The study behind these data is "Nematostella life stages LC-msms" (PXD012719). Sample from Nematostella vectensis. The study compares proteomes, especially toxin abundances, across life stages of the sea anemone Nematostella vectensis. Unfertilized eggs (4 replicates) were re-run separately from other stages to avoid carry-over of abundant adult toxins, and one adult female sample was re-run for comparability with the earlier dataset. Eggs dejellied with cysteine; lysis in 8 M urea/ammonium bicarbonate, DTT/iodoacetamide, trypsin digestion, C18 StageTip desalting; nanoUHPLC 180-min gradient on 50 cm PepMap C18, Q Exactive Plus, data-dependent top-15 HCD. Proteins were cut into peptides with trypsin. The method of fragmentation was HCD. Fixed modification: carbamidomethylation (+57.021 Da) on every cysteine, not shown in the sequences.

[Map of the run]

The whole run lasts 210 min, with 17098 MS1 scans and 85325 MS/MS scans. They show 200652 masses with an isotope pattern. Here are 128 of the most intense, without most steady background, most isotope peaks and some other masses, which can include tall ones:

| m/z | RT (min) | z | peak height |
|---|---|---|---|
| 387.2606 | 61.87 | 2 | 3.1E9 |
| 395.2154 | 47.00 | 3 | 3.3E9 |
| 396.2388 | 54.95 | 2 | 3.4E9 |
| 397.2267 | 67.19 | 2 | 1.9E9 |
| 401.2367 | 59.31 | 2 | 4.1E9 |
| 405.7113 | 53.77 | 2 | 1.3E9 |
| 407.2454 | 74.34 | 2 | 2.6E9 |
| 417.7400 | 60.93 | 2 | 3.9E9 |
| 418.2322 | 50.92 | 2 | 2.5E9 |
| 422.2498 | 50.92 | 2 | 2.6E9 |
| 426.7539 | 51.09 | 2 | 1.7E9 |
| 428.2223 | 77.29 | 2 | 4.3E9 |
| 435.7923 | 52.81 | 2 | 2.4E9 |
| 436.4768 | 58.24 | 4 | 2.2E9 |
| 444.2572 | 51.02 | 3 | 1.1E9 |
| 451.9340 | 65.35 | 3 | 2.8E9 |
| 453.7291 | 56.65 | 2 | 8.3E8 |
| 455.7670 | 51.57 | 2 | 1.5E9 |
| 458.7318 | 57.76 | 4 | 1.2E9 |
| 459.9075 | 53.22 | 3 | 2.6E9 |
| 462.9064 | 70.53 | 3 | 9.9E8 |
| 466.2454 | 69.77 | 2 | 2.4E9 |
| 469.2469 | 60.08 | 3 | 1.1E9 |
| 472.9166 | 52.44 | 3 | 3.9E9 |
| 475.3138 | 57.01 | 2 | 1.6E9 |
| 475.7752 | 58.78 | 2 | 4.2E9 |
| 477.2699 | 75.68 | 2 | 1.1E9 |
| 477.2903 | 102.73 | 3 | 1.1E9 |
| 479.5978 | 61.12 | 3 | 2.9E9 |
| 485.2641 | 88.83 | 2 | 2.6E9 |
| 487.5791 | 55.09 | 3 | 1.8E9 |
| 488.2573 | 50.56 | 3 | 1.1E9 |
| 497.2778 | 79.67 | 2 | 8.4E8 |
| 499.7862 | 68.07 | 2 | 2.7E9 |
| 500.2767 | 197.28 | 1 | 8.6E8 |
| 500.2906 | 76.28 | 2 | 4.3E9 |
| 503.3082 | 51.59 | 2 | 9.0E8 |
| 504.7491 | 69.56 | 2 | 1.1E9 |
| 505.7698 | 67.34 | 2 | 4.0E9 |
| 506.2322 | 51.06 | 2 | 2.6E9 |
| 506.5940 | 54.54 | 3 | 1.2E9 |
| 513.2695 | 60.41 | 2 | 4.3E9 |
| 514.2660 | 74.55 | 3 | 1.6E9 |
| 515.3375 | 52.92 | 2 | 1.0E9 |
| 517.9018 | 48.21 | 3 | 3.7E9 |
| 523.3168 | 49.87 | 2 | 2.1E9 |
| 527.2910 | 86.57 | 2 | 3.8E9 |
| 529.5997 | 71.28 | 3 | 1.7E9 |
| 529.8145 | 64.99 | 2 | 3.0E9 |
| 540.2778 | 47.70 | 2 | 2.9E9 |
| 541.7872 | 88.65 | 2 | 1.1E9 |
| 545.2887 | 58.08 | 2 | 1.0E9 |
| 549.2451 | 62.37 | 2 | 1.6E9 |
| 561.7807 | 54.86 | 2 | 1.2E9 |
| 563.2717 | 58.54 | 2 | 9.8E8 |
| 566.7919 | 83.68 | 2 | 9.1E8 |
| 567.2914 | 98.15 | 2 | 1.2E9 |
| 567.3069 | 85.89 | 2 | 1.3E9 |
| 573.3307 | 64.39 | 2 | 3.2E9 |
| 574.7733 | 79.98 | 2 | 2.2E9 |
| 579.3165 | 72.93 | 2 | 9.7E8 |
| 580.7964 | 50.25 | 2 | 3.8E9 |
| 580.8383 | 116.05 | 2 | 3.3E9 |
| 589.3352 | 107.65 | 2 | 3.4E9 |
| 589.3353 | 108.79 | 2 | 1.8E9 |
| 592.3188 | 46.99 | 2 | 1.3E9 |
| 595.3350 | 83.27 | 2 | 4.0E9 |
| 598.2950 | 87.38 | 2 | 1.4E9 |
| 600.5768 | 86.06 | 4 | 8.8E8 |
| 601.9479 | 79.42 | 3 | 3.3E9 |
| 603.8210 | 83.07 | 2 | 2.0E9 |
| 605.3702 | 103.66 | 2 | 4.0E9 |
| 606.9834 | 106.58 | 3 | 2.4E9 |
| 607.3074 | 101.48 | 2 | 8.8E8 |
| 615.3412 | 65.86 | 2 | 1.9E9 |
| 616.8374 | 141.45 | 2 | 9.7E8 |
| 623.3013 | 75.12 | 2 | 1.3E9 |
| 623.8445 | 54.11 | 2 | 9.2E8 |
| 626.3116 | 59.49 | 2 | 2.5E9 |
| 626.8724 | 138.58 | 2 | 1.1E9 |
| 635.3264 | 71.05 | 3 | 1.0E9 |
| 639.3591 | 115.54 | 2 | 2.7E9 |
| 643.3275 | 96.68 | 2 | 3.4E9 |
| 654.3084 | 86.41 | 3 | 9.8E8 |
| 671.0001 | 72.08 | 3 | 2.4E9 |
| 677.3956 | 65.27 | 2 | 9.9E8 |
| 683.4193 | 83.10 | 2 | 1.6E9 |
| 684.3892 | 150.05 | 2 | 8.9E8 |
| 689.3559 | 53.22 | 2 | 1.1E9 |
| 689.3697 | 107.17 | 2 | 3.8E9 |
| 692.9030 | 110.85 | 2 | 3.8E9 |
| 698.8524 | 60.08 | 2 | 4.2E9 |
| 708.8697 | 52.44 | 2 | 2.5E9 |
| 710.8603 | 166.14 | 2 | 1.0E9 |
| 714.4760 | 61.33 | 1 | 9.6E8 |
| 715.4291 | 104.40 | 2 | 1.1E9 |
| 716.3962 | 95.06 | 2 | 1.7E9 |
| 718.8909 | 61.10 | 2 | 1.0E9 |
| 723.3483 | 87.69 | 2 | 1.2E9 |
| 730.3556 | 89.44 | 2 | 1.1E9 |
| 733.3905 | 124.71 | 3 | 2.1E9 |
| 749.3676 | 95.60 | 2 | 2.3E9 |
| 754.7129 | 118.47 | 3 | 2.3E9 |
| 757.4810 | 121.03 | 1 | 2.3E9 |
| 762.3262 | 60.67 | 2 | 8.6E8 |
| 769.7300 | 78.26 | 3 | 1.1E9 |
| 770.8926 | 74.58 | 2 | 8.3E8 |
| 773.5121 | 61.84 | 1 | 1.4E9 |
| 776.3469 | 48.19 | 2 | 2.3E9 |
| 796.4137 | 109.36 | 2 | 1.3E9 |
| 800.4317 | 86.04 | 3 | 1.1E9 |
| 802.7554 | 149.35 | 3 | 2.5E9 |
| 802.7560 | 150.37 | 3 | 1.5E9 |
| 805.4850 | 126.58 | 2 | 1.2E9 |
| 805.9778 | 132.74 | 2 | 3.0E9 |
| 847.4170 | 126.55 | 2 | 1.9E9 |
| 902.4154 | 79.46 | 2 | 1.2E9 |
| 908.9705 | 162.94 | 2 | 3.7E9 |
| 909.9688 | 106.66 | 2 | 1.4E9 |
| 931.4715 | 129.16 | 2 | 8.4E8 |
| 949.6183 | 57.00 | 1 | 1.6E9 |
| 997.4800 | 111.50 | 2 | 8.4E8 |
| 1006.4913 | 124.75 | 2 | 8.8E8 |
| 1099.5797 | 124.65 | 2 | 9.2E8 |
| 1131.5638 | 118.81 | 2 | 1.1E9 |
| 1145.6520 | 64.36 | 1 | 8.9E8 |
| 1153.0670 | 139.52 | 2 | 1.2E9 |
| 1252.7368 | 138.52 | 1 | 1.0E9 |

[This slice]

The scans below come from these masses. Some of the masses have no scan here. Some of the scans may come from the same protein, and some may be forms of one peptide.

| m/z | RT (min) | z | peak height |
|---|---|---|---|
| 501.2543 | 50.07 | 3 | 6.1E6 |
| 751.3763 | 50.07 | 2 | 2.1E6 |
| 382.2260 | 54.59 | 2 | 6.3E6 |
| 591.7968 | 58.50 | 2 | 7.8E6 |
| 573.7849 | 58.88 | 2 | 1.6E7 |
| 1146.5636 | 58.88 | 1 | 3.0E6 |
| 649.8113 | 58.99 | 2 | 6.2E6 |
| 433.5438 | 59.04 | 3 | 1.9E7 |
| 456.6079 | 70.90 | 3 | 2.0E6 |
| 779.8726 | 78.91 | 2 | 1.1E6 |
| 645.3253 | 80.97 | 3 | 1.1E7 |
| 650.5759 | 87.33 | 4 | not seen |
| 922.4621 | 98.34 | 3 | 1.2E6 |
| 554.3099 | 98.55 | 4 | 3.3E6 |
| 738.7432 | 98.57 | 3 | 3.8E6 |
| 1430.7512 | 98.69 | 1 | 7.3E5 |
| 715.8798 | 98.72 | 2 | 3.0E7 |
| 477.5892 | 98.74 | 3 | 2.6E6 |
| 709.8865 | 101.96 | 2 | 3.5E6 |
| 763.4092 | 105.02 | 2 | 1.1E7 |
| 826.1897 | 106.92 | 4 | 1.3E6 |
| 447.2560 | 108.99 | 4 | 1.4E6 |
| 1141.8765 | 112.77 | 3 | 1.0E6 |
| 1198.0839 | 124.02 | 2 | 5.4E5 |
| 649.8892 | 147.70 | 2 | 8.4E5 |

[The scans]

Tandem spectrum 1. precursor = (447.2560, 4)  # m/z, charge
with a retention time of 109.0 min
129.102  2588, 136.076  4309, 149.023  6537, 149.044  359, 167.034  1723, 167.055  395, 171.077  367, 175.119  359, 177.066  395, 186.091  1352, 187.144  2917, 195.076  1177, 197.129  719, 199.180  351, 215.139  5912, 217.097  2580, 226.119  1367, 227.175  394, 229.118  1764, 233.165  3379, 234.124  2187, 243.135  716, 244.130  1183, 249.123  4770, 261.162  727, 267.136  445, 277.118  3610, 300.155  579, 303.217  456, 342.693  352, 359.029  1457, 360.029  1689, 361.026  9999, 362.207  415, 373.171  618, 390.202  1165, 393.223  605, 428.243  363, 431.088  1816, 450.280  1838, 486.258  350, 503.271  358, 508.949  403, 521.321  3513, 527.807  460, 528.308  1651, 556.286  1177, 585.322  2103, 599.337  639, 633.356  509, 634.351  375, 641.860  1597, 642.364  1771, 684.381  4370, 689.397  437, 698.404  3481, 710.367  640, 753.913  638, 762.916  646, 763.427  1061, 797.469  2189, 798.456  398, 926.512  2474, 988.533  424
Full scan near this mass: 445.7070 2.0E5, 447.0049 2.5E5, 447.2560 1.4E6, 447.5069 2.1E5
Identified fragments: {"y1-H2O": 129.10, "imm. Y": 136.08, "a2": 233.17, "b2": 261.16, "y2": 303.22, "y5 2+": 342.69, "a3": 362.21, "int DKE": 373.17, "b3": 390.20, "y10 3+": 428.24, "y3": 450.28, "b8-NH3 2+": 486.26, "y12 3+": 508.95, "y4": 521.32, "y8 2+": 527.81, "y8 2+ isotope": 528.31, "y9 2+": 585.32, "y10-NH3 2+": 633.36, "y10 2+": 641.86, "y10 2+ isotope": 642.36, "y5": 684.38, "y11-H2O 2+": 689.40, "y11 2+": 698.40, "y12-H2O 2+": 753.91, "y12 2+": 762.92, "y6": 797.47, "y7": 926.51, "b8": 988.53}
Peptide matches:
1) LFELLDKEIYAFRK picked at isotope +1	0.99
Source protein: Uncharacterized protein (NEMVEDRAFT_v1g226879, A7S667)

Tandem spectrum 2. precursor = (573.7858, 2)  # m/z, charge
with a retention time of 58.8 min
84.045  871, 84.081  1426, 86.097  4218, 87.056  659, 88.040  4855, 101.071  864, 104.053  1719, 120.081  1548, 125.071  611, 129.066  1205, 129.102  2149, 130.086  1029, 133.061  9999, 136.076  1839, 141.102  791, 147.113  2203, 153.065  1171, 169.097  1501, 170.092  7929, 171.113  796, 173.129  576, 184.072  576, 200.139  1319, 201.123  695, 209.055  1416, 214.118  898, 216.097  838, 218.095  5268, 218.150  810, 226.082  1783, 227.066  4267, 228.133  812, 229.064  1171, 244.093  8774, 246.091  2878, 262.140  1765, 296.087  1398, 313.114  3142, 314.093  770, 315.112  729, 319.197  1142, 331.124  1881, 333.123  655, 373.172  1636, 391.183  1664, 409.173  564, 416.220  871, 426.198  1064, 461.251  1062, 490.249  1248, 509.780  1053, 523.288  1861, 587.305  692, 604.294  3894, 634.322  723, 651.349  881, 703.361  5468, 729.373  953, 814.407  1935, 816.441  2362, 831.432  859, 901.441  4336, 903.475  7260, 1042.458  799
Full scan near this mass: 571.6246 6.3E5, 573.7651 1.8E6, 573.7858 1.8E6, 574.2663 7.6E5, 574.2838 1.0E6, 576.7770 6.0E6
Identified fragments: {"imm. E-H2O": 84.05, "imm. K-NH3": 84.08, "imm. L/I": 86.10, "imm. N": 87.06, "a1": 88.04, "imm. Q": 101.07, "y1-H2O": 129.10, "y1-NH3": 130.09, "y1": 147.11, "int SL-CO": 173.13, "int SL": 201.12, "int VN": 214.12, "a2": 216.10, "b2-H2O": 226.08, "b2-NH3": 227.07, "b2": 244.09, "y2": 262.14, "b3-H2O": 313.11, "b3": 331.12, "y3-H2O": 373.17, "y3": 391.18, "b4-H2O": 426.20, "y4": 490.25, "y5": 604.29, "y6": 703.36, "y7": 816.44, "y8": 903.48}
Peptide matches:
1) DQSLVNVEDK	0.99
Source protein: phosphoenolpyruvate mutase (NEMVEDRAFT_v1g189422, A7SG07)
Another precursor seems to contribute: NMSYQGFTAK [z=2] - y2 218.15, b2 246.09, y3 319.20, b3 333.12, y5 523.29, y6 651.35, y7 814.41, y8 901.44

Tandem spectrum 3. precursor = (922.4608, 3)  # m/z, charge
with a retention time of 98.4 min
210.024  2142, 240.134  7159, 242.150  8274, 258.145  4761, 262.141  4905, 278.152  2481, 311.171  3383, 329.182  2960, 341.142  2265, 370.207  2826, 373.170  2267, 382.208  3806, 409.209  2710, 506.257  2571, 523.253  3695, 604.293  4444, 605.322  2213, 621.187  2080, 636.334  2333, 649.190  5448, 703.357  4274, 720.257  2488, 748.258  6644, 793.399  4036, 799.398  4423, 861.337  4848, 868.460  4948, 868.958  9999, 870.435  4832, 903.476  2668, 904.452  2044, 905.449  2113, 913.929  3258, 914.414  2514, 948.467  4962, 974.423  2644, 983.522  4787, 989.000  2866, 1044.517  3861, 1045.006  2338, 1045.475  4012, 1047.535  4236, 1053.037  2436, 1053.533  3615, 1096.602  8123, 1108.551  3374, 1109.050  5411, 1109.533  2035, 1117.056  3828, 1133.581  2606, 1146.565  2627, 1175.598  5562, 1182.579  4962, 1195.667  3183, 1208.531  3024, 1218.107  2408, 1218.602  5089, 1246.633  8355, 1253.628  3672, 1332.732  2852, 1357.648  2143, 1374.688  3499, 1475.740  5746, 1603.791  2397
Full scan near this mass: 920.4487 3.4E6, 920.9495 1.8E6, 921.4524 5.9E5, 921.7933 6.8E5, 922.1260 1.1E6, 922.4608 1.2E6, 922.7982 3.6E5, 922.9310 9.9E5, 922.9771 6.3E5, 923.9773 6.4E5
Identified fragments: {"b3-H2O": 240.13, "int VAA": 242.15, "b3": 258.15, "y2": 262.14, "b4-H2O": 311.17, "b4": 329.18, "int QQI": 370.21, "y3-H2O": 373.17, "b5-H2O": 382.21, "y5": 604.29, "y6": 703.36, "y8": 903.48, "y17 2+": 989.00, "y18-NH3 2+": 1044.52, "y18 2+": 1053.04, "y18 2+ isotope": 1053.53, "y19-NH3 2+": 1108.55, "y19-NH3 2+ isotope": 1109.05, "y19 2+": 1117.06, "y10": 1146.57, "y20 2+": 1182.58, "y21 2+": 1218.11, "y21 2+ isotope": 1218.60, "y22 2+": 1253.63}
Peptide matches:
1) ASVAAMQQTTQQIMKDQSLVNVEDK picked at isotope +2	0.90
Source protein: phosphoenolpyruvate mutase (NEMVEDRAFT_v1g189422, A7SG07)

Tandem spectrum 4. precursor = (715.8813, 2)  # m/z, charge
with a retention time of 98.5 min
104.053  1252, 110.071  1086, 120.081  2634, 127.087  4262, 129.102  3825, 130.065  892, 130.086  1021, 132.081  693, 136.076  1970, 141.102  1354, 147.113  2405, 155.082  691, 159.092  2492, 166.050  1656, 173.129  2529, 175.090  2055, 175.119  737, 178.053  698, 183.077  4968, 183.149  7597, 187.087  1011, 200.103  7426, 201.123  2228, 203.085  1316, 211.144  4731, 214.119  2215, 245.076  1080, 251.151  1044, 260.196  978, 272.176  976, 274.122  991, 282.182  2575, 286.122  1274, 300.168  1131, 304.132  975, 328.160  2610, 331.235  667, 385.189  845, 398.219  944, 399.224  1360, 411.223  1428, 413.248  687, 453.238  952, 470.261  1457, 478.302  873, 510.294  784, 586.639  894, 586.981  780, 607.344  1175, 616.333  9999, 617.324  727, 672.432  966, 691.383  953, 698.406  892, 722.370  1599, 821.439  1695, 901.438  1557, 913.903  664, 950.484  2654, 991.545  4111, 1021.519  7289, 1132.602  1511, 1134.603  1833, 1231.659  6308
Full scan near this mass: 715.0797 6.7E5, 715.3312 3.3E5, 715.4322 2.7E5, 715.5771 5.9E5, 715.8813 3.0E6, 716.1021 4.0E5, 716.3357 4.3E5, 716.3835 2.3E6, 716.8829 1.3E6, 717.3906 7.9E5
Identified fragments: {"imm. F": 120.08, "y1-H2O": 129.10, "y1-NH3": 130.09, "y1": 147.11, "b2-NH3": 183.08, "int PL-CO": 183.15, "b2": 200.10, "int PL": 211.14, "int DE": 245.08, "y2": 260.20, "int PLA": 282.18, "y3": 331.24, "y7 2+": 411.22, "y4": 478.30, "int PLAEV": 510.29, "y5": 607.34, "y11 2+": 616.33, "b7-H2O": 691.38, "y6": 722.37, "y7": 821.44, "y8": 950.48, "y9": 1021.52, "y10": 1134.60, "y11": 1231.66}
Peptide matches:
1) AQPLAEVDEFALK	0.99
Source protein: phosphoenolpyruvate mutase (NEMVEDRAFT_v1g189422, A7SG07)

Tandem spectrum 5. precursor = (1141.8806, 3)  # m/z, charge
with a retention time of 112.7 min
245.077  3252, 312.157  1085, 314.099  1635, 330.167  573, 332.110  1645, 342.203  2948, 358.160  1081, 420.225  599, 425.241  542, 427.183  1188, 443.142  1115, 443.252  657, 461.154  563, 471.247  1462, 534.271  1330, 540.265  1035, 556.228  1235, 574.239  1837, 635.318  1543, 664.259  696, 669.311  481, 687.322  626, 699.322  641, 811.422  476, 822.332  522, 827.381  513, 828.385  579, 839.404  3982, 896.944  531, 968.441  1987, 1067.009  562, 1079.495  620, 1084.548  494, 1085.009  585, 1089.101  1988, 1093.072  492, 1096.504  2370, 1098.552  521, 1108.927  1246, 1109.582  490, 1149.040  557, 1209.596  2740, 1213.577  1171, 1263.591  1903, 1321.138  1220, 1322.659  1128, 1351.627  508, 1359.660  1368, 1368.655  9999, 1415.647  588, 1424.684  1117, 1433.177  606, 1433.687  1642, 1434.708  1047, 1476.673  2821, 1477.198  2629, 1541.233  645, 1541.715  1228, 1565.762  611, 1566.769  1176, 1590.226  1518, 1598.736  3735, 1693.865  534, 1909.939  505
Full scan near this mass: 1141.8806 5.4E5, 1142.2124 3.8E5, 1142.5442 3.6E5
Identified fragments: {"int DE": 245.08, "int DES-H2O": 314.10, "int DES": 332.11, "b3": 342.20, "int IDE": 358.16, "y3": 420.23, "a4": 443.25, "int DESE": 461.15, "b4": 471.25, "y4": 534.27, "b5-H2O": 540.27, "y5": 635.32, "b6-H2O": 669.31, "b6": 687.32, "int PLTEEE": 699.32, "y7": 839.40, "y8": 968.44, "y9-NH3": 1079.50, "y9": 1096.50, "y10": 1209.60, "y21 2+": 1263.59, "b23 2+": 1321.14, "y11": 1322.66, "y23-H2O 2+": 1359.66, "y23 2+": 1368.66, "y24-NH3 2+": 1424.68, "y24 2+": 1433.18, "y24 2+ isotope": 1433.69, "y25 2+": 1476.67, "y26 2+": 1541.23, "y13": 1565.76, "y13 isotope": 1566.77, "y27-NH3 2+": 1590.23, "y27 2+": 1598.74, "y14": 1693.87, "y16": 1909.94}
Peptide matches:
1) LIDESEPLTEEEQSEKDQLLQEGFTNWSK picked at isotope +1	0.99
Source protein: Uncharacterized protein (NEMVEDRAFT_v1g226879, A7S667)

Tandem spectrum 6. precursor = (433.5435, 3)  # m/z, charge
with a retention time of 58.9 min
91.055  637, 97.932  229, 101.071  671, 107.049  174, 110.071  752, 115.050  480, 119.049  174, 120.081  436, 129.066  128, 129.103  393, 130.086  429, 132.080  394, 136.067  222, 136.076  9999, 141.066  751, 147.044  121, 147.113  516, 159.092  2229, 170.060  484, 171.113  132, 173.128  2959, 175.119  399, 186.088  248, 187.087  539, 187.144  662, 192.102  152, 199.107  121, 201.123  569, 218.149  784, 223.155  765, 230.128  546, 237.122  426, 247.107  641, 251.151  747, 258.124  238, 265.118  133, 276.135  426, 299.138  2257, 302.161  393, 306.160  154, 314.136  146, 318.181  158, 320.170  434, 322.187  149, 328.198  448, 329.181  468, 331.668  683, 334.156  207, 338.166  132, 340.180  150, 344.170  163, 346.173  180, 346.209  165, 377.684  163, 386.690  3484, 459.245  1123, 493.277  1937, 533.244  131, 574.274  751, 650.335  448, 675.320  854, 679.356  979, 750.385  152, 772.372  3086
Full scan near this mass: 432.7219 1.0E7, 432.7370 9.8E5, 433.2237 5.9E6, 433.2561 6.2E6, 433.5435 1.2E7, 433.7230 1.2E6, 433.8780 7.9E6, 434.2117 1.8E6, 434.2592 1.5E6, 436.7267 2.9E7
Identified fragments: {"imm. H": 110.07, "imm. F": 120.08, "imm. Y": 136.08, "int PT-CO": 171.11, "int TV-CO": 173.13, "y1": 175.12, "int PT": 199.11, "int TV": 201.12, "y3 2+": 230.13, "int YT-CO": 237.12, "int YT-H2O": 247.11, "int YT": 265.12, "a2": 299.14, "int PTD": 314.14, "y2": 322.19, "y5 2+": 338.17, "y6-H2O 2+": 377.68, "y6 2+": 386.69, "y3": 459.25, "y4": 574.27, "y5": 675.32, "y6": 772.37}
Peptide matches:
1) YYTVPTDHFR	0.98
Source protein: phosphoenolpyruvate mutase (NEMVEDRAFT_v1g189422, A7SG07)
Another precursor seems to contribute: GGAWFQAK [z=2] - b2 115.05, y1 147.11, b3 186.09, y2 218.15, y3 346.21, y4 493.28, y5 679.36

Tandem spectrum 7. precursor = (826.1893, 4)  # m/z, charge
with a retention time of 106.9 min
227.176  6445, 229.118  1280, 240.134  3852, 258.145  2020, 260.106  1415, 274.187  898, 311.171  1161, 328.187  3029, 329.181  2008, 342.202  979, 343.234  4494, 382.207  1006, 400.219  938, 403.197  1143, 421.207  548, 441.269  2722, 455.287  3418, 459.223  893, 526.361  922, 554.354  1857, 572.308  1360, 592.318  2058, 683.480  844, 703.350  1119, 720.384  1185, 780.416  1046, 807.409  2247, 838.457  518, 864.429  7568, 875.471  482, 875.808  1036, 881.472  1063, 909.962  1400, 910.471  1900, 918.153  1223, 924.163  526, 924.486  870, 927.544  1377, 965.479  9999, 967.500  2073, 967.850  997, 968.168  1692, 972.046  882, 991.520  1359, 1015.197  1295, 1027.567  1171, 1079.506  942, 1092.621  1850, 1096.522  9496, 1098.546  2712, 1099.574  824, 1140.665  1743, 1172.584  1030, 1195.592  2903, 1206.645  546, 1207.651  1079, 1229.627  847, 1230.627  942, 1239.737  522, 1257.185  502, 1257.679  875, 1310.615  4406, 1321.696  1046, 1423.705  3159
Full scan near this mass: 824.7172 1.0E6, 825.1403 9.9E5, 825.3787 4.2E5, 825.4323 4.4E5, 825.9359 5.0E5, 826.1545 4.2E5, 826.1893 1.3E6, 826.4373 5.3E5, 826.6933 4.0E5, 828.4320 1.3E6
Identified fragments: {"b3-H2O": 240.13, "b3": 258.15, "b4-H2O": 311.17, "b4": 329.18, "y3": 343.23, "b5-H2O": 382.21, "b5": 400.22, "int QQTT": 459.22, "y6": 683.48, "y22 3+": 838.46, "y8": 927.54, "y25 3+": 967.50, "y10": 1140.67, "y11": 1239.74, "y22 2+": 1257.19, "y22 2+ isotope": 1257.68}
Peptide matches:
1) ASVAAMQQTTQQIMKDQSLVNVEDKIVPVK picked at isotope +2	0.80
2) another sequence or form	0.20
Source protein: phosphoenolpyruvate mutase (NEMVEDRAFT_v1g189422, A7SG07), if the peptide is right

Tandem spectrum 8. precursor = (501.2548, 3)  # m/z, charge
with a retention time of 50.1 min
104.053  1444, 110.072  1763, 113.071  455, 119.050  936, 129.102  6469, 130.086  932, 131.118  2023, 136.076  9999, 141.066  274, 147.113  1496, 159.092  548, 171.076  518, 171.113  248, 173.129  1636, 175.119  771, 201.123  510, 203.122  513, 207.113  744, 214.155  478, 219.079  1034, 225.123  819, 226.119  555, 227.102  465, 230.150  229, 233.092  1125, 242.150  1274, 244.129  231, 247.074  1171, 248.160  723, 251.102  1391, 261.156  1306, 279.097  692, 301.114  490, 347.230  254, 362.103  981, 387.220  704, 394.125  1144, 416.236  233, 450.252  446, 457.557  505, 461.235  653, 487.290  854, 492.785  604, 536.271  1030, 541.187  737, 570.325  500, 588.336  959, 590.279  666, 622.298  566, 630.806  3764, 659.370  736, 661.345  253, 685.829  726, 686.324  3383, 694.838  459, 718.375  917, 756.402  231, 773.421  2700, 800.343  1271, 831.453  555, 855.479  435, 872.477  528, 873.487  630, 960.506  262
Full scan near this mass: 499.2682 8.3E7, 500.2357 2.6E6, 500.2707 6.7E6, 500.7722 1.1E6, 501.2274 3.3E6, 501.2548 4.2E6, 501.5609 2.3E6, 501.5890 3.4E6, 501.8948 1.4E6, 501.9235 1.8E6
Identified fragments: {"y1-H2O": 129.10, "y1-NH3": 130.09, "y1": 147.11, "a2": 214.16, "b2-NH3": 225.12, "b2": 242.15, "y2-NH3": 244.13, "y2": 261.16, "int QGD": 301.11, "y7 2+": 416.24, "y4": 461.24, "y9-NH3 2+": 536.27, "y5": 590.28, "y11-NH3 2+": 622.30, "y11 2+": 630.81, "y12-H2O 2+": 685.83, "y12-NH3 2+": 686.32, "y12 2+": 694.84, "y6": 718.38, "y7": 831.45, "y8": 960.51}
Peptide matches:
1) LQGDQELKEAENK	0.99
Source protein: phosphoenolpyruvate mutase (NEMVEDRAFT_v1g189422, A7SG07)

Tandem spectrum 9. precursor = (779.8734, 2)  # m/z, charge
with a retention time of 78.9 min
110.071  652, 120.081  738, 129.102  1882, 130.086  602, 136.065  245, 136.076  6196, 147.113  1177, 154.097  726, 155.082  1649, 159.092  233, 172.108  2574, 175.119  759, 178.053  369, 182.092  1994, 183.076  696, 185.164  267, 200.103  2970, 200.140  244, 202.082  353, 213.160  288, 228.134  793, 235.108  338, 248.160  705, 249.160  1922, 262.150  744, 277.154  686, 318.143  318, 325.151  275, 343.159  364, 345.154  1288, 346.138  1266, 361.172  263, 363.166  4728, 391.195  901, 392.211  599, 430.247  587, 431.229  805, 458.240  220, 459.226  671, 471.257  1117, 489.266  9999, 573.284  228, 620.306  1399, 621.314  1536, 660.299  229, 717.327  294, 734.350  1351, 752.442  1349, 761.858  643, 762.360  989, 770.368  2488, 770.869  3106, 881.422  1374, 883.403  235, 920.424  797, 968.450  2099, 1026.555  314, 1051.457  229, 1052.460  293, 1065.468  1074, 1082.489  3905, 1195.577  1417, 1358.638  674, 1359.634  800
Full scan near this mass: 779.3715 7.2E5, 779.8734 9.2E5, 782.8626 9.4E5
Identified fragments: {"imm. F": 120.08, "y1-H2O": 129.10, "y1-NH3": 130.09, "imm. Y": 136.08, "y1": 147.11, "int PG": 155.08, "a2": 172.11, "b2-H2O": 182.09, "b2-NH3": 183.08, "b2": 200.10, "int IN-CO": 200.14, "int NS": 202.08, "int IN": 228.13, "int AY": 235.11, "y2": 248.16, "int YI-CO": 249.16, "int YI": 277.15, "int PGST": 343.16, "b3-H2O": 345.15, "b3-NH3": 346.14, "b3": 363.17, "int YIN": 391.20, "y4": 392.21, "b4-H2O": 458.24, "b4-NH3": 459.23, "y5-H2O": 471.26, "y5": 489.27, "y6": 620.31, "y6 isotope": 621.31, "b6-NH3": 660.30, "y7-NH3": 717.33, "y7": 734.35, "parent-H2O 2+": 770.37, "parent-H2O 2+ isotope": 770.87, "y8": 881.42, "b8-H2O": 920.42, "y9": 968.45, "b9-H2O": 1051.46, "b9-H2O isotope": 1052.46, "y10-NH3": 1065.47, "y10": 1082.49, "y11": 1195.58, "y12": 1358.64, "y12 isotope": 1359.63}
Peptide matches:
1) QAYINSFNMPGSTK picked at isotope +1	0.99
Source protein: Uncharacterized protein (NEMVEDRAFT_v1g226879, A7S667)

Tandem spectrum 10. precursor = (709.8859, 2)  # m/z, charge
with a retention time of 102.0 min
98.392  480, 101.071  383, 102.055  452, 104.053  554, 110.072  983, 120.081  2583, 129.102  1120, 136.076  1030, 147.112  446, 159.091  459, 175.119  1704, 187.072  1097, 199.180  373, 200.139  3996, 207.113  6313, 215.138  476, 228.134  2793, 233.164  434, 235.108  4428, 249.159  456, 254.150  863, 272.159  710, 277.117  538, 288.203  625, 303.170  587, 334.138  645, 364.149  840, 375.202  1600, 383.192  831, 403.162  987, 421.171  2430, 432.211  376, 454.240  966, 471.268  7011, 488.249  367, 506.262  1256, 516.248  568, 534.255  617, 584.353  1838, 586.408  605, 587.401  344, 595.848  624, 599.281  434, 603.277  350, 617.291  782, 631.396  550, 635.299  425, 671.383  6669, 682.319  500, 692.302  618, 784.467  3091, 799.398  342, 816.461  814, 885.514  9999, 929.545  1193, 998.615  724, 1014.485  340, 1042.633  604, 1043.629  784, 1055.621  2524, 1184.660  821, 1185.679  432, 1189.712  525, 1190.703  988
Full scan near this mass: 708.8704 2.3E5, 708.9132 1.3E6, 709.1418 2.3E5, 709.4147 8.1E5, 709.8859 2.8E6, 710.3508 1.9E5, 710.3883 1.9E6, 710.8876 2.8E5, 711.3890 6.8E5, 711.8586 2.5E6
Identified fragments: {"imm. Q": 101.07, "imm. E": 102.06, "imm. F": 120.08, "y1": 175.12, "int EG": 187.07, "a2": 207.11, "int IT": 215.14, "b2": 235.11, "int GIT-H2O": 254.15, "int GIT": 272.16, "int FE": 277.12, "int FEG": 334.14, "b3": 364.15, "b4-H2O": 403.16, "b4": 421.17, "y4-NH3": 454.24, "y4": 471.27, "a5": 506.26, "b5-H2O": 516.25, "b5": 534.26, "y5": 584.35, "b6-H2O": 617.29, "b6": 635.30, "y6": 671.38, "y7": 784.47, "y8": 885.51, "y10": 1055.62, "y11": 1184.66}
Peptide matches:
1) SFEGITLSIPQAR	0.99
Source protein: 2Fe-2S ferredoxin-type domain-containing protein (NEMVEDRAFT_v1g102219, A7S2M1)

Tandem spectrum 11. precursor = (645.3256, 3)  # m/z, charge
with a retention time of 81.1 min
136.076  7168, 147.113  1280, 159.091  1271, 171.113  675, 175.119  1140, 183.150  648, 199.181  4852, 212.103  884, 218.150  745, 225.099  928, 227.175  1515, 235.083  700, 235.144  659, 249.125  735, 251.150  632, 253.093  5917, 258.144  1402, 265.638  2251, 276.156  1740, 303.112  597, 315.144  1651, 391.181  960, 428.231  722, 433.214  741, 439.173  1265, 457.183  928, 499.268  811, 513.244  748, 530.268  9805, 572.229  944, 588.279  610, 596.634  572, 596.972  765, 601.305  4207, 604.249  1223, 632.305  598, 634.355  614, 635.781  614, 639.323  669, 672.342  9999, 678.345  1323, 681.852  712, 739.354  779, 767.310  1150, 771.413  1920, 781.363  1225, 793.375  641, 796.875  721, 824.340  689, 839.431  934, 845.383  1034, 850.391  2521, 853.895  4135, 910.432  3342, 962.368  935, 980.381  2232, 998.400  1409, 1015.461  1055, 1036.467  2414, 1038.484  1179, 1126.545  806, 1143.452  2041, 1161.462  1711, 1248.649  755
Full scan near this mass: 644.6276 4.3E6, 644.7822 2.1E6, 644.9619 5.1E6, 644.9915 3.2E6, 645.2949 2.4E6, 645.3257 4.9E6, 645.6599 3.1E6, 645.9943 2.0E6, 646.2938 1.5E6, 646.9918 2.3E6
Identified fragments: {"imm. Y": 136.08, "y1": 147.11, "a2": 199.18, "b2": 227.18, "y2-H2O": 258.14, "y2": 276.16, "y3": 391.18, "parent-NH3 3+": 639.32, "y11 2+": 681.85, "y12 2+": 739.35, "y6": 781.36, "y13 2+": 796.88, "y14-NH3 2+": 845.38, "y14 2+": 853.90, "y10": 1248.65}
Peptide matches:
1) ILNDDNPLKEYNIDEK picked at isotope +1	0.90
Source protein: UV excision repair protein RAD23 (NEMVEDRAFT_v1g246958, A7SRL4)

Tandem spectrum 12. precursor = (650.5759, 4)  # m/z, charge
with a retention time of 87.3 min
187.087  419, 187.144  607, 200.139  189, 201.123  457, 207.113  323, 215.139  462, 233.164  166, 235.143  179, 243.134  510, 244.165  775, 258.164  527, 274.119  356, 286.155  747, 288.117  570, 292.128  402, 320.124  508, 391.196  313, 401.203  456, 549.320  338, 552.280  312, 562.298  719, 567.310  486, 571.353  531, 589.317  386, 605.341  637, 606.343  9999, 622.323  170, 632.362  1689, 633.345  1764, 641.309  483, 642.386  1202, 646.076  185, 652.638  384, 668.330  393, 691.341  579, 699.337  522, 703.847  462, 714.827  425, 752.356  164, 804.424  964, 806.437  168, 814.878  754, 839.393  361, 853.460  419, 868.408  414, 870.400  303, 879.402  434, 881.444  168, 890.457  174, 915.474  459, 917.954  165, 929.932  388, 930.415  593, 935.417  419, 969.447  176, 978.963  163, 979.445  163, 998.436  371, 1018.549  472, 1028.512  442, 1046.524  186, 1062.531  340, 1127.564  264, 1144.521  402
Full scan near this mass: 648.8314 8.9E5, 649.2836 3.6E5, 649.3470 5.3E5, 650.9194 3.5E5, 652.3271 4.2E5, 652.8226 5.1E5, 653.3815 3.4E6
Identified fragments: {"y4": 567.31, "b5": 571.35, "b6": 642.39, "y16 3+": 652.64, "y11 2+": 714.83, "y19 3+": 752.36, "y13 2+": 814.88, "y7": 868.41, "y14-H2O 2+": 870.40, "y14 2+": 879.40, "y15 2+": 929.93, "y16-H2O 2+": 969.45, "y8-H2O": 979.45, "y9": 1144.52}
Peptide matches:
1) KLTLDAPTESIFHFEGEDYKEK picked at isotope +2	0.90
Source protein: Uncharacterized protein (NEMVEDRAFT_v1g226879, A7S667)

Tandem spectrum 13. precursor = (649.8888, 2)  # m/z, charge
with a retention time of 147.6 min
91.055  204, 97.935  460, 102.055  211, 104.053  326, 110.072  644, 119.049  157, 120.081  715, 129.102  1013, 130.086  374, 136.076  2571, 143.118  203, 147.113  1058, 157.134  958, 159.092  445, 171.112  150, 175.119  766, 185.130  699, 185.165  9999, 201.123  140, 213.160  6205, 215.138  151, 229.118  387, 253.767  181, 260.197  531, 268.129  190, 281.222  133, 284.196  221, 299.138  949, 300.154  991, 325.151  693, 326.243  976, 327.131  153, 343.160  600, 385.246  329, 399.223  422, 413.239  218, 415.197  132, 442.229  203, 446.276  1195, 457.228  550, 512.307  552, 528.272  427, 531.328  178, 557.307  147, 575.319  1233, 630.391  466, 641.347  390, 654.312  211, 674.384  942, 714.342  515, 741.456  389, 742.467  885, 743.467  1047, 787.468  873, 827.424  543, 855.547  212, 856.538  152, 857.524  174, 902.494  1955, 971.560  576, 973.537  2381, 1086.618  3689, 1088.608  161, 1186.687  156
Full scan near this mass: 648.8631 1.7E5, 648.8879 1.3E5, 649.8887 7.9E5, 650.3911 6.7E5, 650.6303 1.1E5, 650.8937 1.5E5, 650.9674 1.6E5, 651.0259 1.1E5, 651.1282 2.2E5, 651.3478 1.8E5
Identified fragments: {"imm. E": 102.06, "y1-H2O": 129.10, "y1-NH3": 130.09, "y1": 147.11, "int LA-CO": 157.13, "imm. W": 159.09, "int LA": 185.13, "a2": 185.17, "int DI-CO": 201.12, "b2": 213.16, "int DI": 229.12, "y2": 260.20, "int VLA": 284.20, "int LAD": 300.15, "b3": 326.24, "int VLAD": 399.22, "int LADI": 413.24, "int VEW": 415.20, "y3": 446.28, "int DIVE": 457.23, "b5": 512.31, "y4-H2O": 557.31, "y4": 575.32, "y5": 674.38, "y6": 787.47, "y7": 902.49, "y8": 973.54, "y9": 1086.62}
Peptide matches:
1) LVLADIVEWLK	0.99
Source protein: 6-phosphofructo-2-kinase domain-containing protein (NEMVEDRAFT_v1g234745, A7S156)

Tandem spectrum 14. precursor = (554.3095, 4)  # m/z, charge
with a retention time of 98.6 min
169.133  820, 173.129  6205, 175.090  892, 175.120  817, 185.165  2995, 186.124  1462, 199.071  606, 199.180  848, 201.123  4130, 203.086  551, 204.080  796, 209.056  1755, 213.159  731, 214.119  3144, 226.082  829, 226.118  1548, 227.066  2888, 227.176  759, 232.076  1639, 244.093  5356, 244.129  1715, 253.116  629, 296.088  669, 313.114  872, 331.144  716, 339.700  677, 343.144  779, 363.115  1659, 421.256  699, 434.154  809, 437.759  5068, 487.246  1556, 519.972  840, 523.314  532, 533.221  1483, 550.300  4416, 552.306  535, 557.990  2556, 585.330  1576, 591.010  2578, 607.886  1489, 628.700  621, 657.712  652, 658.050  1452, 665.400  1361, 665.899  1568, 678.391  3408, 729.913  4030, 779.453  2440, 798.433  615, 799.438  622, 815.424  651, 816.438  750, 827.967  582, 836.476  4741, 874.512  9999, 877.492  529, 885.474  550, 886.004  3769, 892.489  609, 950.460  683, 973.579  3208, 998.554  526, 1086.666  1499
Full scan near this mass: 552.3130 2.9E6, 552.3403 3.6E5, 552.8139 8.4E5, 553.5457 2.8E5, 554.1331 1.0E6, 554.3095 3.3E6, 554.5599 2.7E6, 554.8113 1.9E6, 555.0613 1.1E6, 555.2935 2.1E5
Identified fragments: {"int SL-CO": 173.13, "y1": 175.12, "int LV-CO": 185.17, "int VN-CO": 186.12, "int SL": 201.12, "int LV": 213.16, "int VN": 214.12, "b2-H2O": 226.08, "b2-NH3": 227.07, "b2": 244.09, "int DK": 244.13, "b3-H2O": 313.11, "y5 2+": 339.70, "y3": 421.26, "y7 2+": 437.76, "y13 3+": 519.97, "y4": 550.30, "y14 3+": 557.99, "y15 3+": 591.01, "y10 2+": 607.89, "y16 3+": 628.70, "y17 3+": 657.71, "y17 3+ isotope": 658.05, "y11 2+": 665.40, "y11 2+ isotope": 665.90, "y5": 678.39, "y12 2+": 729.91, "y13 2+": 779.45, "y14-NH3 2+": 827.97, "y14 2+": 836.48, "y7": 874.51, "y15-NH3 2+": 877.49, "y15 2+": 886.00, "y8": 973.58, "y9": 1086.67}
Peptide matches:
1) DQSLVNVEDKIVPVKEVFR	0.99
Source protein: phosphoenolpyruvate mutase (NEMVEDRAFT_v1g189422, A7SG07)

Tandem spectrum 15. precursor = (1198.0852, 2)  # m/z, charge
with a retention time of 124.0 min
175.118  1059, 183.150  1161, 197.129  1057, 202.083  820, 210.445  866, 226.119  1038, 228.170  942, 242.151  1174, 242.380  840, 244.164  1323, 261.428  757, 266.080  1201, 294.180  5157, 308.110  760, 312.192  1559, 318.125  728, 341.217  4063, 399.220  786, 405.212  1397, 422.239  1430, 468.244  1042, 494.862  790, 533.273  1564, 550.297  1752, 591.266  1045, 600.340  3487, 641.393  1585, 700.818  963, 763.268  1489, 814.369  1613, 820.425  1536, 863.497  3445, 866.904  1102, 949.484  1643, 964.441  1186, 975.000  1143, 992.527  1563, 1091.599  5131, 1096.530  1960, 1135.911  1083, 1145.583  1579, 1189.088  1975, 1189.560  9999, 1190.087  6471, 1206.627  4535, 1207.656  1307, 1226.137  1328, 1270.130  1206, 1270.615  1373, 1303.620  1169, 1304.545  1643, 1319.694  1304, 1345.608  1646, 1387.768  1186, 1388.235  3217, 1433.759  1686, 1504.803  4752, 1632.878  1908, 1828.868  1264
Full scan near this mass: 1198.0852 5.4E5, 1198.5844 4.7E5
Identified fragments: {"int NS": 202.08, "int LQ": 242.15, "y2": 294.18, "b2": 318.13, "y3-NH3": 405.21, "y3": 422.24, "y4-NH3": 533.27, "y4": 550.30, "b6": 763.27, "y7": 863.50, "b15 2+": 866.90, "y17 2+": 975.00, "y8": 992.53, "y9": 1091.60, "y19-NH3 2+": 1096.53, "parent-H2O 2+": 1189.09, "parent-NH3 2+": 1189.56, "y10": 1206.63, "b11": 1304.55, "y12": 1433.76, "y13": 1504.80, "y14": 1632.88}
Peptide matches:
1) WMENSDKANLDVESLLQQFK	0.99
Source protein: legumain (NEMVEDRAFT_v1g233595, A7STU6)

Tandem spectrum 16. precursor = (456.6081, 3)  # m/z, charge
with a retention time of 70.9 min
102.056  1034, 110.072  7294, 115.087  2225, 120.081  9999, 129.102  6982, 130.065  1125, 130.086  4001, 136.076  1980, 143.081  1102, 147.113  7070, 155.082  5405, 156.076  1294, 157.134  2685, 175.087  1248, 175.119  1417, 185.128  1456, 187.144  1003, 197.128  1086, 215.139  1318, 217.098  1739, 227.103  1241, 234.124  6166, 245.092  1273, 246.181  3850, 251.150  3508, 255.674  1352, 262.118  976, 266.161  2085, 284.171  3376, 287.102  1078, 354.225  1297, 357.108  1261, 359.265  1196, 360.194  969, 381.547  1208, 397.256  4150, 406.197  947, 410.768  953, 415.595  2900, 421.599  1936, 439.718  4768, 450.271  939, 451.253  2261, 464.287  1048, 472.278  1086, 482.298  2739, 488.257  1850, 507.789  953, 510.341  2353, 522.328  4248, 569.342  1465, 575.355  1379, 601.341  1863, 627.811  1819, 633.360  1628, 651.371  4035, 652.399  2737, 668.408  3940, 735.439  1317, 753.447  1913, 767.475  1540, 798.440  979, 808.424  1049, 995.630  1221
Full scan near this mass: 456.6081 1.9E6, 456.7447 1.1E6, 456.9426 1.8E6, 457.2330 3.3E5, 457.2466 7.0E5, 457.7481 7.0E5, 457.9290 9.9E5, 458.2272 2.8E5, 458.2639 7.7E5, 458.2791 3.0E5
Identified fragments: {"y1": 175.12, "y4": 488.26, "b5": 569.34, "y5": 601.34, "b6": 668.41, "b7": 767.48}
Peptide matches:
1) LRLDAVVIQQGR	0.90
Source protein: Uncharacterized protein (NEMVEDRAFT_v1g226879, A7S667)

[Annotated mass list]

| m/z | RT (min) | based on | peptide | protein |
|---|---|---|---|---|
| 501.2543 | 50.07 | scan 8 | LQGDQELKEAENK | phosphoenolpyruvate mutase (A7SG07) |
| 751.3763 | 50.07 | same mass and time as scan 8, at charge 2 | LQGDQELKEAENK | phosphoenolpyruvate mutase (A7SG07) |
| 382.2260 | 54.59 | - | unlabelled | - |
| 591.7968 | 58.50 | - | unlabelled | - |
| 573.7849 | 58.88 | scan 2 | DQSLVNVEDK | phosphoenolpyruvate mutase (A7SG07) |
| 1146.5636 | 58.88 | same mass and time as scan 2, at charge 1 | DQSLVNVEDK | phosphoenolpyruvate mutase (A7SG07) |
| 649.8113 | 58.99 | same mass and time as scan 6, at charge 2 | YYTVPTDHFR | phosphoenolpyruvate mutase (A7SG07) |
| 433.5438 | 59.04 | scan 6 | YYTVPTDHFR | phosphoenolpyruvate mutase (A7SG07) |
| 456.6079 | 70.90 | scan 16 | LRLDAVVIQQGR | Uncharacterized protein (A7S667) |
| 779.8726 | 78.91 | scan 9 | QAYINSFNMPGSTK picked at isotope +1 | Uncharacterized protein (A7S667) |
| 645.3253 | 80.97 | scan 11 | ILNDDNPLKEYNIDEK picked at isotope +1 | UV excision repair protein RAD23 (A7SRL4) |
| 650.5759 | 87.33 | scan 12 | KLTLDAPTESIFHFEGEDYKEK picked at isotope +2 | Uncharacterized protein (A7S667) |
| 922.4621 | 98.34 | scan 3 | ASVAAMQQTTQQIMKDQSLVNVEDK picked at isotope +2 | phosphoenolpyruvate mutase (A7SG07) |
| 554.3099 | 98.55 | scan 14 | DQSLVNVEDKIVPVKEVFR | phosphoenolpyruvate mutase (A7SG07) |
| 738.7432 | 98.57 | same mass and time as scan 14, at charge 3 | DQSLVNVEDKIVPVKEVFR | phosphoenolpyruvate mutase (A7SG07) |
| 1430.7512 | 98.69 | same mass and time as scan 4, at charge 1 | AQPLAEVDEFALK | phosphoenolpyruvate mutase (A7SG07) |
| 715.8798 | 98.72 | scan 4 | AQPLAEVDEFALK | phosphoenolpyruvate mutase (A7SG07) |
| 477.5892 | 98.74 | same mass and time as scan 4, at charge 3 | AQPLAEVDEFALK | phosphoenolpyruvate mutase (A7SG07) |
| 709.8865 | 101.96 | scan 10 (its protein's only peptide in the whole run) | SFEGITLSIPQAR | 2Fe-2S ferredoxin-type domain-containing protein (A7S2M1) (rests on one peptide) |
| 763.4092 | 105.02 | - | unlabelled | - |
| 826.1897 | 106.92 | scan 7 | ASVAAMQQTTQQIMKDQSLVNVEDKIVPVK picked at isotope +2 (uncertain) | phosphoenolpyruvate mutase (A7SG07), if the peptide is right |
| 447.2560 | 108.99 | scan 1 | LFELLDKEIYAFRK picked at isotope +1 | Uncharacterized protein (A7S667) |
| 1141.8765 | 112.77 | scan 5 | LIDESEPLTEEEQSEKDQLLQEGFTNWSK picked at isotope +1 | Uncharacterized protein (A7S667) |
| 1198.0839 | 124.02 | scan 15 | WMENSDKANLDVESLLQQFK | legumain (A7STU6) |
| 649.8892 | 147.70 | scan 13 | LVLADIVEWLK | 6-phosphofructo-2-kinase domain-containing protein (A7S156) |

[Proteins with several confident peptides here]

- Scans 1, 5, 9, 12 and 16: 5 peptides of Uncharacterized protein (NEMVEDRAFT_v1g226879, A7S667). These scans cover residues 503-516, 589-600, 665-686, 747-760 and 785-813 of its 1022 residues.
- Scans 2, 3, 4, 6, 8 and 14: 6 peptides of phosphoenolpyruvate mutase (NEMVEDRAFT_v1g189422, A7SG07). These scans cover residues 116-128, 206-215 and 231-277 of its 282 residues. Scan 7 may belong here too.